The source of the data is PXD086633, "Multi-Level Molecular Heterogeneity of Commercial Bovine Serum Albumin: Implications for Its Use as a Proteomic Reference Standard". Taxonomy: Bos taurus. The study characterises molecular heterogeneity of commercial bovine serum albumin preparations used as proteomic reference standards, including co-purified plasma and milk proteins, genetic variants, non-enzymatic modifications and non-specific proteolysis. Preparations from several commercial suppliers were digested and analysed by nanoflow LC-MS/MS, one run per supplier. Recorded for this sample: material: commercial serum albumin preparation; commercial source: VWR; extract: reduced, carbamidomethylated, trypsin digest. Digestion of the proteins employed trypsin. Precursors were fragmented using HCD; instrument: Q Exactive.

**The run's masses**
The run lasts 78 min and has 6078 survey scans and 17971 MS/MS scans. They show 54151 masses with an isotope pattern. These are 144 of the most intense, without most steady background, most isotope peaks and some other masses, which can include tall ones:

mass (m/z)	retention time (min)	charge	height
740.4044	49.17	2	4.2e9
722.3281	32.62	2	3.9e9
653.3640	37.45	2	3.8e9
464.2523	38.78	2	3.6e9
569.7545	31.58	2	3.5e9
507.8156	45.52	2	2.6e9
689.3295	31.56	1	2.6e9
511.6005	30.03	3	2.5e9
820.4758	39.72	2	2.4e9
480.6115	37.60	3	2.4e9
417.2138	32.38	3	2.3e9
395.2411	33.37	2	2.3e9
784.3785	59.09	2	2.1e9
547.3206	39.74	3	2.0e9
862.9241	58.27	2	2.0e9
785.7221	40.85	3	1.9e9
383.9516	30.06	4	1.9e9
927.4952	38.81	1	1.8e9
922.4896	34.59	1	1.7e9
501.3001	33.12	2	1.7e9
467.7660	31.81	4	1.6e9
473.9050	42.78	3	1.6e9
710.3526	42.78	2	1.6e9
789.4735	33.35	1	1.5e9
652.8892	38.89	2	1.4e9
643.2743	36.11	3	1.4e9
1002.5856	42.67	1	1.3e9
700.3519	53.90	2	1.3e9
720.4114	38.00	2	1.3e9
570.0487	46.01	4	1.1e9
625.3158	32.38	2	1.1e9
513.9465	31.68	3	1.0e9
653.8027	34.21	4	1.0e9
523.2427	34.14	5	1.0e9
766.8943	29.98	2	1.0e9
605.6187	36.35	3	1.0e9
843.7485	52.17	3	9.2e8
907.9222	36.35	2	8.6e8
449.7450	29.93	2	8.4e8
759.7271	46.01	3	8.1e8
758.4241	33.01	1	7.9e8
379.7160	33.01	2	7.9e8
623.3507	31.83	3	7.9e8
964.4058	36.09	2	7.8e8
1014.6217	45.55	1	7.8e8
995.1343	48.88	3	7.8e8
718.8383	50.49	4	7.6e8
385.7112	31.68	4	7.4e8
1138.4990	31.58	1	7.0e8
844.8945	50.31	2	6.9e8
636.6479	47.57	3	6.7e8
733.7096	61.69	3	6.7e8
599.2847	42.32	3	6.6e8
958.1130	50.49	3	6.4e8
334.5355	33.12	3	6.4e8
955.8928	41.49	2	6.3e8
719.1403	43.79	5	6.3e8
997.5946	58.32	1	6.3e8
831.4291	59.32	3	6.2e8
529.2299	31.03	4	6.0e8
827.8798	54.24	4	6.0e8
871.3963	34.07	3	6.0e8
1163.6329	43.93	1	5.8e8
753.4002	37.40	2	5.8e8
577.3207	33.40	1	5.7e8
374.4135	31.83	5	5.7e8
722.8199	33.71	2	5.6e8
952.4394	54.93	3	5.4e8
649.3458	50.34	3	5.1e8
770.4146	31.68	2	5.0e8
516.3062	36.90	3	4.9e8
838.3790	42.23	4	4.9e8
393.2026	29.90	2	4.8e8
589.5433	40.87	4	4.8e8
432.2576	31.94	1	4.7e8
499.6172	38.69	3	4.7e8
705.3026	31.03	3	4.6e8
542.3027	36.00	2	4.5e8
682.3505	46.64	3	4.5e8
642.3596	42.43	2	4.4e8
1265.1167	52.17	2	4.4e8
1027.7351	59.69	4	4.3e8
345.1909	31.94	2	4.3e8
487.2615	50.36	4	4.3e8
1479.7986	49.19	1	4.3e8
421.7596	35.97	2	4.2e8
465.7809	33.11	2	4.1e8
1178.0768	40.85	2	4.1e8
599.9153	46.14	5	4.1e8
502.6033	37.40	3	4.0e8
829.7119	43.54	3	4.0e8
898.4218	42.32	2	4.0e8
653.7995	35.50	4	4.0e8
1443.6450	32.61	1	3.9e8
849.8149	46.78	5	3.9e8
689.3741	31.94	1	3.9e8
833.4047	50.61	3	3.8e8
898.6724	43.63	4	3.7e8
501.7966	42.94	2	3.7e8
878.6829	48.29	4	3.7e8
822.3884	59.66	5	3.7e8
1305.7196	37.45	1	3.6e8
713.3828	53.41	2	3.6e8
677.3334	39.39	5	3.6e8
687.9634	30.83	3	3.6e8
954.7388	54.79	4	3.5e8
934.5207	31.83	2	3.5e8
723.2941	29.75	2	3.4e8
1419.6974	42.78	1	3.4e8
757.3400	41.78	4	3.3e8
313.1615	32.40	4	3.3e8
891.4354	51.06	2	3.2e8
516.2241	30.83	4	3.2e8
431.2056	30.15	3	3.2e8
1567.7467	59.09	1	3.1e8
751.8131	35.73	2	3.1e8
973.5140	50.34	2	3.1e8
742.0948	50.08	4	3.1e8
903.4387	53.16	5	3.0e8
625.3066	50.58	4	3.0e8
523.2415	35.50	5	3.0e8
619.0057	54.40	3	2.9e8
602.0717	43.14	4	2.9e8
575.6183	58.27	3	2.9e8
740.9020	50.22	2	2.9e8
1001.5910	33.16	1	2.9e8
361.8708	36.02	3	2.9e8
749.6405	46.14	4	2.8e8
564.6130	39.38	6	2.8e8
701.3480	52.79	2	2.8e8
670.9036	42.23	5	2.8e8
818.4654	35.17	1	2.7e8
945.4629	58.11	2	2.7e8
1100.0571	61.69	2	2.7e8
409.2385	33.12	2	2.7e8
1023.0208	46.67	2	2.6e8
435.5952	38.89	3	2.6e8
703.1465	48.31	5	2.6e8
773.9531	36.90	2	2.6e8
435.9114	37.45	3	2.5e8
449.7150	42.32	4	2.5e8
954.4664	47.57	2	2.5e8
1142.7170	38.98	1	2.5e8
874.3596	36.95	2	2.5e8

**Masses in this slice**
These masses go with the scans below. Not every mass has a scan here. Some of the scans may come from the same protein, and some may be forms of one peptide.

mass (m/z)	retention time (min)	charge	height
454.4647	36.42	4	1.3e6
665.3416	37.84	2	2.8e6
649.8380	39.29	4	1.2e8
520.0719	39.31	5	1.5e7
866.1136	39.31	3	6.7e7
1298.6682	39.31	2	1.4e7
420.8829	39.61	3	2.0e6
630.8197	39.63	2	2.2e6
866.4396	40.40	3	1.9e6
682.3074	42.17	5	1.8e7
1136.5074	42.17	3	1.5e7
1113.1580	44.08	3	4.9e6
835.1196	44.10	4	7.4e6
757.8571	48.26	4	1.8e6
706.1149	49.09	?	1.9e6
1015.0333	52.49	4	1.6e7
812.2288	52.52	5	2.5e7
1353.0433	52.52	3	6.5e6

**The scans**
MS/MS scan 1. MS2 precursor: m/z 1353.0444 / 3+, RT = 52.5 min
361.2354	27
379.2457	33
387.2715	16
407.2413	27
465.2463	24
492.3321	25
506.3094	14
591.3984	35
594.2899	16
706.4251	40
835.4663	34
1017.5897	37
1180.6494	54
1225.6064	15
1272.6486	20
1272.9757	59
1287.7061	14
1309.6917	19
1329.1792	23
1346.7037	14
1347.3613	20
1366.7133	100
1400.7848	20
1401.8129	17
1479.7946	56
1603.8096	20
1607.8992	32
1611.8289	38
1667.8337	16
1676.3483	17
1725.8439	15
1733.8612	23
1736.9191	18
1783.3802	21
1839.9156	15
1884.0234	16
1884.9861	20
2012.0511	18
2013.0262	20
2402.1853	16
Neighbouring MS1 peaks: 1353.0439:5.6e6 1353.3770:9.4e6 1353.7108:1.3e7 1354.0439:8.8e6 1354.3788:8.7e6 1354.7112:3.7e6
Putative peptide: LKHLVDEPQNLIKQNC[Carbamidomethyl]DQFEKLGEYGFQNALIVR
Posterior probability: 99%
Protein: Albumin (ALB, P02769)
Labelled peaks: y3 = 387.2715; y9 = 1017.5897; y10 = 1180.6494; y11 = 1309.6917; y12 = 1366.7133; y13 = 1479.7946; y14 = 1607.8992; y15 = 1736.9191; y16 = 1884.0234; y17 = 2012.0511; y22++ = 1329.1792; y27++ = 1611.8289; y28++ = 1676.3483; y29++ = 1733.8612; y30++ = 1783.3802; y31++ = 1839.9156; y32+++ = 1272.6486; b3 = 379.2457; b4 = 492.3321; b5 = 591.3984; b6 = 706.4251; b7 = 835.4663; b11 = 1287.7061; b12 = 1400.7848; b20++ = 1225.6064; y28-NH3++ = 1667.8337; b3-H2O = 361.2354; p-NH3+++ = 1347.3613; internal-HLVD = 465.2463; y32+++ isotope = 1272.9757

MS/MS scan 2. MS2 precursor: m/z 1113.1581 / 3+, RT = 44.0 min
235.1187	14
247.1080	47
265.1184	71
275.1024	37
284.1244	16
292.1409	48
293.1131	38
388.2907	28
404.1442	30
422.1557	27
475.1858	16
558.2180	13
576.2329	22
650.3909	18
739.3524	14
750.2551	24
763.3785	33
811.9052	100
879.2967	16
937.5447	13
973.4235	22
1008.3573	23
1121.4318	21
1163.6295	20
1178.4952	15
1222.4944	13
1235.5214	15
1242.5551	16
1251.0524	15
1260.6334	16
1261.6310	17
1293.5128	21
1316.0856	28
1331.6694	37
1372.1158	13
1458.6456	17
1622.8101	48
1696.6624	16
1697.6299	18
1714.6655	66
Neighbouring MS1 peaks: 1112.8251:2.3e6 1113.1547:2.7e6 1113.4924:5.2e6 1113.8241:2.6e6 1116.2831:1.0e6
Putative peptide: EYEATLEEC[Carbamidomethyl]C[Carbamidomethyl]AK[Carboxymethyl]DDPHAC[Carbamidomethyl]YSTVFDKLK
Posterior probability: 30%
Competing matches: something else [70%]
Protein: Albumin (ALB, P02769), if the peptide is right
Labelled peaks: y3 = 388.2907; y5 = 650.3909; y8 = 937.5447; y10 = 1260.6334; y11 = 1331.6694; y21++ = 1316.0856; y24++ = 1458.6456; b2 = 293.1131; b3 = 422.1557; y19-NH3++ = 1178.4952; y20-H2O++ = 1242.5551; b2-H2O = 275.1024; b3-H2O = 404.1442; b4-H2O = 475.1858; b5-H2O = 576.2329; a2 = 265.1184; y10 isotope = 1261.6310

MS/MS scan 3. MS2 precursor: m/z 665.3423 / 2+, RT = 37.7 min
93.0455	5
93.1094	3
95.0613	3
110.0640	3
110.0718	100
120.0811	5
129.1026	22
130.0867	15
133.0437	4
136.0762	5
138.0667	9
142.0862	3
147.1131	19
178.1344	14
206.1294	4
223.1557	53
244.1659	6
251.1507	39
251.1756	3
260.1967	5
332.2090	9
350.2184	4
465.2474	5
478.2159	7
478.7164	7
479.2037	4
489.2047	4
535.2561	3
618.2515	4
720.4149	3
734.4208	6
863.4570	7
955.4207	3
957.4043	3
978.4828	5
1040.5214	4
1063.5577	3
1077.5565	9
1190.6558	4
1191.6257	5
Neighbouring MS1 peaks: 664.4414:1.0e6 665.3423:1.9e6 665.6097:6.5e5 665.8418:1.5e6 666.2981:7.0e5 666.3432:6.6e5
Putative peptide: HLVDEPQNLIK, carrying an aluminium ion in place of three protons (+23.958 Da) at an undetermined site
Posterior probability: 90%
Protein: Albumin (ALB, P02769)
Labelled peaks: y1 = 147.1131; y2 = 260.1967; b2 = 251.1507; b3 = 350.2184; b4 = 465.2474; b5 = 618.2515; b8 = 957.4043; b8++ = 479.2037; y1-H2O = 129.1026; y1-NH3 = 130.0867; b3-H2O = 332.2090; a2 = 223.1557; imm. H = 110.0718

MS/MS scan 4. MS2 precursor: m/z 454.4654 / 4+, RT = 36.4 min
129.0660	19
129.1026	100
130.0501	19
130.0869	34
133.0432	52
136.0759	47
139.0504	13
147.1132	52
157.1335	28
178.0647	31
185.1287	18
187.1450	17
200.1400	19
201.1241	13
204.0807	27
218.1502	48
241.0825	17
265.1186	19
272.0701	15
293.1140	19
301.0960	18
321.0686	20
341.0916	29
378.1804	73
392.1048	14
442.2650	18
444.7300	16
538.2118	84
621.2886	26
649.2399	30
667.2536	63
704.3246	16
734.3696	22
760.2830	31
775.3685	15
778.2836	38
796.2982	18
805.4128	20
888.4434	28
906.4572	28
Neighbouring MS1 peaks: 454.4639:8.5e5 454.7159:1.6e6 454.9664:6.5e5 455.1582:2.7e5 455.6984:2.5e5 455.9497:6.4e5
Putative peptide: LAKEYEATLEEC[Carbamidomethyl]C[Carbamidomethyl]AK
Posterior probability: 99%
Protein: Albumin (ALB, P02769)
Labelled peaks: y1 = 147.1132; y2 = 218.1502; y3 = 378.1804; y4 = 538.2118; y5 = 667.2536; y6 = 796.2982; b2 = 185.1287; b4 = 442.2650; b6 = 734.3696; b7 = 805.4128; b8 = 906.4572; y1-H2O = 129.1026; y1-NH3 = 130.0869; y2-H2O = 200.1400; y2-NH3 = 201.1241; y5-H2O = 649.2399; y6-H2O = 778.2836; b8-H2O = 888.4434; b8-H2O++ = 444.7300; a2 = 157.1335; internal-EY-CO = 265.1186; internal-EY = 293.1140; internal-C[Carbamidomethyl]C[Carbamidomethyl] = 321.0686; internal-C[Carbamidomethyl]C[Carbamidomethyl]A = 392.1048; imm. C(cam) = 133.0432; imm. Y = 136.0759

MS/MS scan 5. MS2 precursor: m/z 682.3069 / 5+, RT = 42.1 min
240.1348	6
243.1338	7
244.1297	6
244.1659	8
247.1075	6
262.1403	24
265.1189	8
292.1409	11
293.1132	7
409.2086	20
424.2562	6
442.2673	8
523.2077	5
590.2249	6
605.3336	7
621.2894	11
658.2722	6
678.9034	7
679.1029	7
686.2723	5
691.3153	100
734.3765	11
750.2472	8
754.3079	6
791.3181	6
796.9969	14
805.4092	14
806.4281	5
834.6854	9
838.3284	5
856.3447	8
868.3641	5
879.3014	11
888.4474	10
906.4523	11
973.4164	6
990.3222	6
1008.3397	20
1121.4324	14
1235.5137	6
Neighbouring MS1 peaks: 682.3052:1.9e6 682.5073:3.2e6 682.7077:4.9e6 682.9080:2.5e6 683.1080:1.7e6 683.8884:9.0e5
Putative peptide: LAKEYEATLEEC[Carbamidomethyl]C[Carbamidomethyl]AKDDPH[Carbamidomethyl]AC[Carbamidomethyl]YSTVFDK
Posterior probability: 35%
Competing matches: something else [65%]
Protein: Albumin (ALB, P02769), if the peptide is right
Labelled peaks: y2 = 262.1403; y3 = 409.2086; y11++ = 691.3153; y19+++ = 796.9969; y20+++ = 834.6854; y21+++ = 868.3641; b4 = 442.2673; b5 = 605.3336; b6 = 734.3765; b7 = 805.4092; b8 = 906.4523; y2-H2O = 244.1297; b4-H2O = 424.2562; b8-H2O = 888.4474; p-NH3^5 = 678.9034; internal-LE = 243.1338; internal-EY-CO = 265.1189; internal-PH[Carbamidomethyl] = 292.1409; internal-EY = 293.1132; internal-PH[Carbamidomethyl]AC[Carbamidomethyl] = 523.2077; internal-PH[Carbamidomethyl]AC[Carbamidomethyl]Y = 686.2723; p-NH3^5 isotope = 679.1029

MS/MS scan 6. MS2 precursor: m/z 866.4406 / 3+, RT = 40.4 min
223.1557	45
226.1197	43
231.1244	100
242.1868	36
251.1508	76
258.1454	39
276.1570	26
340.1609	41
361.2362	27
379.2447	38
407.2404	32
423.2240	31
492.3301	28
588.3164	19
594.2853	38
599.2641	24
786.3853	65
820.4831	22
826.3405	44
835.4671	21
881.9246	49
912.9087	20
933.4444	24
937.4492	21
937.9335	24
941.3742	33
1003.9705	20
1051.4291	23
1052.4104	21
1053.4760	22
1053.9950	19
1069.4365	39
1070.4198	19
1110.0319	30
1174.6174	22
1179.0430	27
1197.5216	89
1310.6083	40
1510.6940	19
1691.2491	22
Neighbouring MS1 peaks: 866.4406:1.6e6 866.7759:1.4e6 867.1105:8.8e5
Against scan 1, this peptide measures about 1459.81 Da lighter. Recurring here: that scan's b3, b4 and b7. Moved by the same mass, divided by the ion's charge: scan 1's y22++ to 599.2641 (y9++ here), y27++ to 881.9246 (y14++ here), y29++ to 1003.9705 (y16++ here), y31++ to 1110.0319 (y18++ here).
Putative peptide: LKHLVDEPQNLIKQN[Deamidated]C[Carbamidomethyl]DQFEK
Posterior probability: 95%
Protein: Albumin (ALB, P02769)
Labelled peaks: y2 = 276.1570; y3 = 423.2240; y6 = 826.3405; y7 = 941.3742; y8 = 1069.4365; y9 = 1197.5216; y9++ = 599.2641; y10 = 1310.6083; y14++ = 881.9246; y16++ = 1003.9705; y18++ = 1110.0319; b2 = 242.1868; b3 = 379.2447; b4 = 492.3301; b7 = 835.4671; b10 = 1174.6174; y2-H2O = 258.1454; y8-H2O = 1051.4291; y8-NH3 = 1052.4104; y15-H2O++ = 937.4492; y15-NH3++ = 937.9335; b3-H2O = 361.2362; internal-HL-CO = 223.1557; internal-PQ = 226.1197; internal-HL = 251.1508; internal-PQN = 340.1609

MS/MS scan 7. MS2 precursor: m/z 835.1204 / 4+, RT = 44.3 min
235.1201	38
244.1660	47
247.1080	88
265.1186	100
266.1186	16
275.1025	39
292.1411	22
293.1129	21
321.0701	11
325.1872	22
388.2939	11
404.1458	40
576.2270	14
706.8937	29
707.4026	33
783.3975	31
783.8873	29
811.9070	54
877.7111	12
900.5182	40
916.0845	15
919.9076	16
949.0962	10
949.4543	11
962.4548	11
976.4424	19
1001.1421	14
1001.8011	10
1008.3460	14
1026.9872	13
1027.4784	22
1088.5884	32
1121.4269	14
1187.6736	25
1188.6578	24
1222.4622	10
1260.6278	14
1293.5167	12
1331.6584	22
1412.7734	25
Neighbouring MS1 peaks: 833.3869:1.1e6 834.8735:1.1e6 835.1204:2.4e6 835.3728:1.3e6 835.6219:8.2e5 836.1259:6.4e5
Putative peptide: EYEATLEEC[Carbamidomethyl]C[Carbamidomethyl]AK[Carboxymethyl]DDPHAC[Carbamidomethyl]YSTVFDKLK
Posterior probability: 35%
Competing matches: something else [65%]
Protein: Albumin (ALB, P02769), if the peptide is right
Labelled peaks: y3 = 388.2939; y10 = 1260.6278; y11 = 1331.6584; y13++ = 783.3975; y17++ = 1026.9872; y21+++ = 877.7111; y23+++ = 949.0962; b2 = 293.1129; b2-H2O = 275.1025; b3-H2O = 404.1458; b5-H2O = 576.2270; a2 = 265.1186

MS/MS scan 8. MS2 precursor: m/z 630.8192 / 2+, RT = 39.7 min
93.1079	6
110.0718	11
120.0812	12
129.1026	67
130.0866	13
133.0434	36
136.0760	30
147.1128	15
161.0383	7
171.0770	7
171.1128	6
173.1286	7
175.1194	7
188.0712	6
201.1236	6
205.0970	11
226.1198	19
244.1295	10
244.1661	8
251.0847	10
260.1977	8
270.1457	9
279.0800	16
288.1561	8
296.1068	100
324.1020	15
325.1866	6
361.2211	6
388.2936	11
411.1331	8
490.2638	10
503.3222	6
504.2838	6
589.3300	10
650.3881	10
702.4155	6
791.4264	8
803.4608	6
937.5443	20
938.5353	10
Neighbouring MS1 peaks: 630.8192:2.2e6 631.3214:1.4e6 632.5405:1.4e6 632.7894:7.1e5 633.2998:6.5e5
Putative peptide: C[Carbamidomethyl]YSTVFDKLK
Posterior probability: 99%
Protein: Albumin (ALB, P02769)
Labelled peaks: y1 = 147.1128; y2 = 260.1977; y3 = 388.2936; y4 = 503.3222; y5 = 650.3881; y8 = 937.5443; b2 = 324.1020; b3 = 411.1331; y1-H2O = 129.1026; y1-NH3 = 130.0866; a1 = 133.0434; a2 = 296.1068; internal-TV-CO = 173.1286; internal-TV = 201.1236; internal-DK = 244.1295; internal-STV-H2O = 270.1457; internal-STV = 288.1561; internal-VFDK = 490.2638; internal-FDKL = 504.2838; imm. F = 120.0812; imm. Y = 136.0760

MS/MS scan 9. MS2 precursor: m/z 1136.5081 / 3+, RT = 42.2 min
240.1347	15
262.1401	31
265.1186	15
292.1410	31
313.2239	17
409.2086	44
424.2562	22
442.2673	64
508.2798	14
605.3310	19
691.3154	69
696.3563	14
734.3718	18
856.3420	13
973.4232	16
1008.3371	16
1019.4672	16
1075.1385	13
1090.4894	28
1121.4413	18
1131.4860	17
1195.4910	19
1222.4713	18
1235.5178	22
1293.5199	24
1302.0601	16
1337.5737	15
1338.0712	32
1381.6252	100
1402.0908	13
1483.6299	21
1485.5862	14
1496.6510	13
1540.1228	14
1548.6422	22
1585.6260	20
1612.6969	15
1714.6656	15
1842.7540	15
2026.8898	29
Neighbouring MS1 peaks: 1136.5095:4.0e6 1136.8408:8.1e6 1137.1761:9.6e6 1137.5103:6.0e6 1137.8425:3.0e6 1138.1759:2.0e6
Putative peptide: LAKEYEATLEEC[Carbamidomethyl]C[Carbamidomethyl]AKDDPH[Carbamidomethyl]AC[Carbamidomethyl]YSTVFDK
Posterior probability: 40%
Competing matches: something else [60%]
Protein: Albumin (ALB, P02769), if the peptide is right
Labelled peaks: y2 = 262.1401; y3 = 409.2086; y4 = 508.2798; y6 = 696.3563; y9 = 1090.4894; y11 = 1381.6252; y11++ = 691.3154; y12 = 1496.6510; y21++ = 1302.0601; y22++ = 1337.5737; y23++ = 1402.0908; y24++ = 1483.6299; b3 = 313.2239; b4 = 442.2673; b5 = 605.3310; b6 = 734.3718; b17 = 2026.8898; b4-H2O = 424.2562; internal-PH[Carbamidomethyl] = 292.1410; y22++ isotope = 1338.0712

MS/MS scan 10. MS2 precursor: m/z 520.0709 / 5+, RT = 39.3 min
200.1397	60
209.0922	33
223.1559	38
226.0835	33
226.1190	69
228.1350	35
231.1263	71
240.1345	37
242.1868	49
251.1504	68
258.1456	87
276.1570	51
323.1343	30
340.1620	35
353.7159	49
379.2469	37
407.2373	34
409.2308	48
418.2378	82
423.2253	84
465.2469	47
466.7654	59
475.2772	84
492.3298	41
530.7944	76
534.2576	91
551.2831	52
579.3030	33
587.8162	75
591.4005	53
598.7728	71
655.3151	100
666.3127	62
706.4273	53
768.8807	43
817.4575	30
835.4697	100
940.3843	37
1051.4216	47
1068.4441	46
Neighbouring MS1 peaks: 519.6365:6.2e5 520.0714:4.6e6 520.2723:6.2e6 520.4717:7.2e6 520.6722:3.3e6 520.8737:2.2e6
Against scan 6, this peptide measures about 0.98 Da lighter. Recurring here: scan 6's b2, b3, b4, b7, y2 and y3. Shifted by that mass, divided by the ion's charge: that scan's y7 to 940.3843, y8 to 1068.4441, y9++ to 598.7728.
Putative peptide: LKHLVDEPQNLIKQNC[Carbamidomethyl]DQFEK
Posterior probability: 99%
Protein: Albumin (ALB, P02769)
Labelled peaks: y2 = 276.1570; y3 = 423.2253; y4 = 551.2831; y5 = 666.3127; y7 = 940.3843; y8 = 1068.4441; y9++ = 598.7728; y10++ = 655.3151; y12++ = 768.8807; b2 = 242.1868; b3 = 379.2469; b4 = 492.3298; b5 = 591.4005; b6 = 706.4273; b6++ = 353.7159; b7 = 835.4697; b7++ = 418.2378; b8++ = 466.7654; b9++ = 530.7944; b10++ = 587.8162; y2-H2O = 258.1456; y4-NH3 = 534.2576; y8-NH3 = 1051.4216; b7-H2O = 817.4575; b7-H2O++ = 409.2308; b10-NH3++ = 579.3030; internal-NL-CO = 200.1397; internal-HL-CO = 223.1559; internal-PQ = 226.1190; internal-NL = 228.1350; internal-HL = 251.1504; internal-PQN = 340.1620; internal-HLVD = 465.2469

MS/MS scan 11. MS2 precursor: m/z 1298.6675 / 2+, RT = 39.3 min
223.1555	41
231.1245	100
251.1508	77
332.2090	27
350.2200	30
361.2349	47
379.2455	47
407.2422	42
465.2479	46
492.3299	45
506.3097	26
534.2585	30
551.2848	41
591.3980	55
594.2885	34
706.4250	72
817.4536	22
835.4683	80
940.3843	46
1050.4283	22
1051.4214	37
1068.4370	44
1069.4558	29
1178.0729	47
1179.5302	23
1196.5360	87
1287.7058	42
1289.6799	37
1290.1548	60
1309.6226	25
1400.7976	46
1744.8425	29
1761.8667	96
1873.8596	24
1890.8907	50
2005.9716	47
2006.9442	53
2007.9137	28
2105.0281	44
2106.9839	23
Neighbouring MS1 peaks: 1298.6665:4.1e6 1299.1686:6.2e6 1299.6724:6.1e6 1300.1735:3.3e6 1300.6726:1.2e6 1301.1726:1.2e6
Same neutral mass as scan 10, at another charge and at about the same time. The peaks in common include scan 10's b3, b4, b5, b6, b7, y4, y7 and y8.
Putative peptide: LKHLVDEPQNLIKQNC[Carbamidomethyl]DQFEK
Posterior probability: 99%
Protein: Albumin (ALB, P02769)
Labelled peaks: y4 = 551.2848; y7 = 940.3843; y8 = 1068.4370; y9 = 1196.5360; y10 = 1309.6226; y14 = 1761.8667; y15 = 1890.8907; y19++ = 1178.0729; b3 = 379.2455; b4 = 492.3299; b5 = 591.3980; b6 = 706.4250; b7 = 835.4683; b11 = 1287.7058; b12 = 1400.7976; y4-NH3 = 534.2585; y8-H2O = 1050.4283; y8-NH3 = 1051.4214; y14-NH3 = 1744.8425; b3-H2O = 361.2349; b7-H2O = 817.4536; p-NH3++ = 1290.1548; internal-HL-CO = 223.1555; internal-HL = 251.1508; internal-HLV = 350.2200; internal-HLVD = 465.2479

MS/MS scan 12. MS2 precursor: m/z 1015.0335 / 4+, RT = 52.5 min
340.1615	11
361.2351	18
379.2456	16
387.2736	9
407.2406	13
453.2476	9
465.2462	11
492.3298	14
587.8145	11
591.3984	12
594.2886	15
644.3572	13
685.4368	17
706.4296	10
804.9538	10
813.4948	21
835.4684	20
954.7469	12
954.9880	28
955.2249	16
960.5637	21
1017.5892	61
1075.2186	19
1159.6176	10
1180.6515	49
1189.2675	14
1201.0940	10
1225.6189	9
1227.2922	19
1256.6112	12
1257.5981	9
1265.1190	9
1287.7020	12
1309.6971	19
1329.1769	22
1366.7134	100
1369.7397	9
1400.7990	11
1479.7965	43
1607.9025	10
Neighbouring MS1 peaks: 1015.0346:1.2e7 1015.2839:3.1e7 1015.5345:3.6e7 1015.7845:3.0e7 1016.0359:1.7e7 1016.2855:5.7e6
The same neutral mass as scan 1, in a different charge state and at about the same time. Recurring here: scan 1's y3, y9, y10, y11, y12, y13, y14 and y22++.
Putative peptide: LKHLVDEPQNLIKQNC[Carbamidomethyl]DQFEKLGEYGFQNALIVR
Posterior probability: 99%
Protein: Albumin (ALB, P02769)
Labelled peaks: y3 = 387.2736; y6 = 685.4368; y7 = 813.4948; y8 = 960.5637; y9 = 1017.5892; y10 = 1180.6515; y11 = 1309.6971; y12 = 1366.7134; y13 = 1479.7965; y14 = 1607.9025; y20++ = 1201.0940; y21++ = 1265.1190; y22++ = 1329.1769; y30+++ = 1189.2675; b3 = 379.2456; b4 = 492.3298; b5 = 591.3984; b6 = 706.4296; b7 = 835.4684; b10++ = 587.8145; b11 = 1287.7020; b11++ = 644.3572; b12 = 1400.7990; b20++ = 1225.6189; y21-NH3++ = 1256.6112; b3-H2O = 361.2351; internal-PQN = 340.1615; internal-PQNL = 453.2476; internal-HLVD = 465.2462

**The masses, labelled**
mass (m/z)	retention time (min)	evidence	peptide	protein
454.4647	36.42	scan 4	LAKEYEATLEEC[Carbamidomethyl]C[Carbamidomethyl]AK	ALB
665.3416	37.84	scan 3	HLVDEPQNLIK, carrying an aluminium ion in place of three protons (+23.958 Da) at an undetermined site	ALB
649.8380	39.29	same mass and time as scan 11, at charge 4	LKHLVDEPQNLIKQNC[Carbamidomethyl]DQFEK	ALB
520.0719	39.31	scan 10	LKHLVDEPQNLIKQNC[Carbamidomethyl]DQFEK	ALB
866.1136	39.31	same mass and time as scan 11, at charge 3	LKHLVDEPQNLIKQNC[Carbamidomethyl]DQFEK	ALB
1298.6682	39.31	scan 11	LKHLVDEPQNLIKQNC[Carbamidomethyl]DQFEK	ALB
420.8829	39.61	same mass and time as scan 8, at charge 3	C[Carbamidomethyl]YSTVFDKLK	ALB
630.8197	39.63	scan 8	C[Carbamidomethyl]YSTVFDKLK	ALB
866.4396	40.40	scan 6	LKHLVDEPQNLIKQN[Deamidated]C[Carbamidomethyl]DQFEK	ALB
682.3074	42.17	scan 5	LAKEYEATLEEC[Carbamidomethyl]C[Carbamidomethyl]AKDDPH[Carbamidomethyl]AC[Carbamidomethyl]YSTVFDK (only a guess)	ALB, if the peptide is right
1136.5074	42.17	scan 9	LAKEYEATLEEC[Carbamidomethyl]C[Carbamidomethyl]AKDDPH[Carbamidomethyl]AC[Carbamidomethyl]YSTVFDK (only a guess)	ALB, if the peptide is right
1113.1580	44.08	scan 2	EYEATLEEC[Carbamidomethyl]C[Carbamidomethyl]AK[Carboxymethyl]DDPHAC[Carbamidomethyl]YSTVFDKLK (only a guess)	ALB, if the peptide is right
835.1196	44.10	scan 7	EYEATLEEC[Carbamidomethyl]C[Carbamidomethyl]AK[Carboxymethyl]DDPHAC[Carbamidomethyl]YSTVFDKLK (only a guess)	ALB, if the peptide is right
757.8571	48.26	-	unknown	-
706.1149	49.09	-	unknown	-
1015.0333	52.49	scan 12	LKHLVDEPQNLIKQNC[Carbamidomethyl]DQFEKLGEYGFQNALIVR	ALB
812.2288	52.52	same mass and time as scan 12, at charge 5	LKHLVDEPQNLIKQNC[Carbamidomethyl]DQFEKLGEYGFQNALIVR	ALB
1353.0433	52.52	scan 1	LKHLVDEPQNLIKQNC[Carbamidomethyl]DQFEKLGEYGFQNALIVR	ALB

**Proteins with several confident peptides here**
- Scans 1, 3, 4, 6, 8, 10, 11 and 12: 5 peptides of Albumin (ALB, P02769). These scans cover residues 372-386 and 392-433 of its 607 residues. Scans 2, 5, 7 and 9 may belong here too.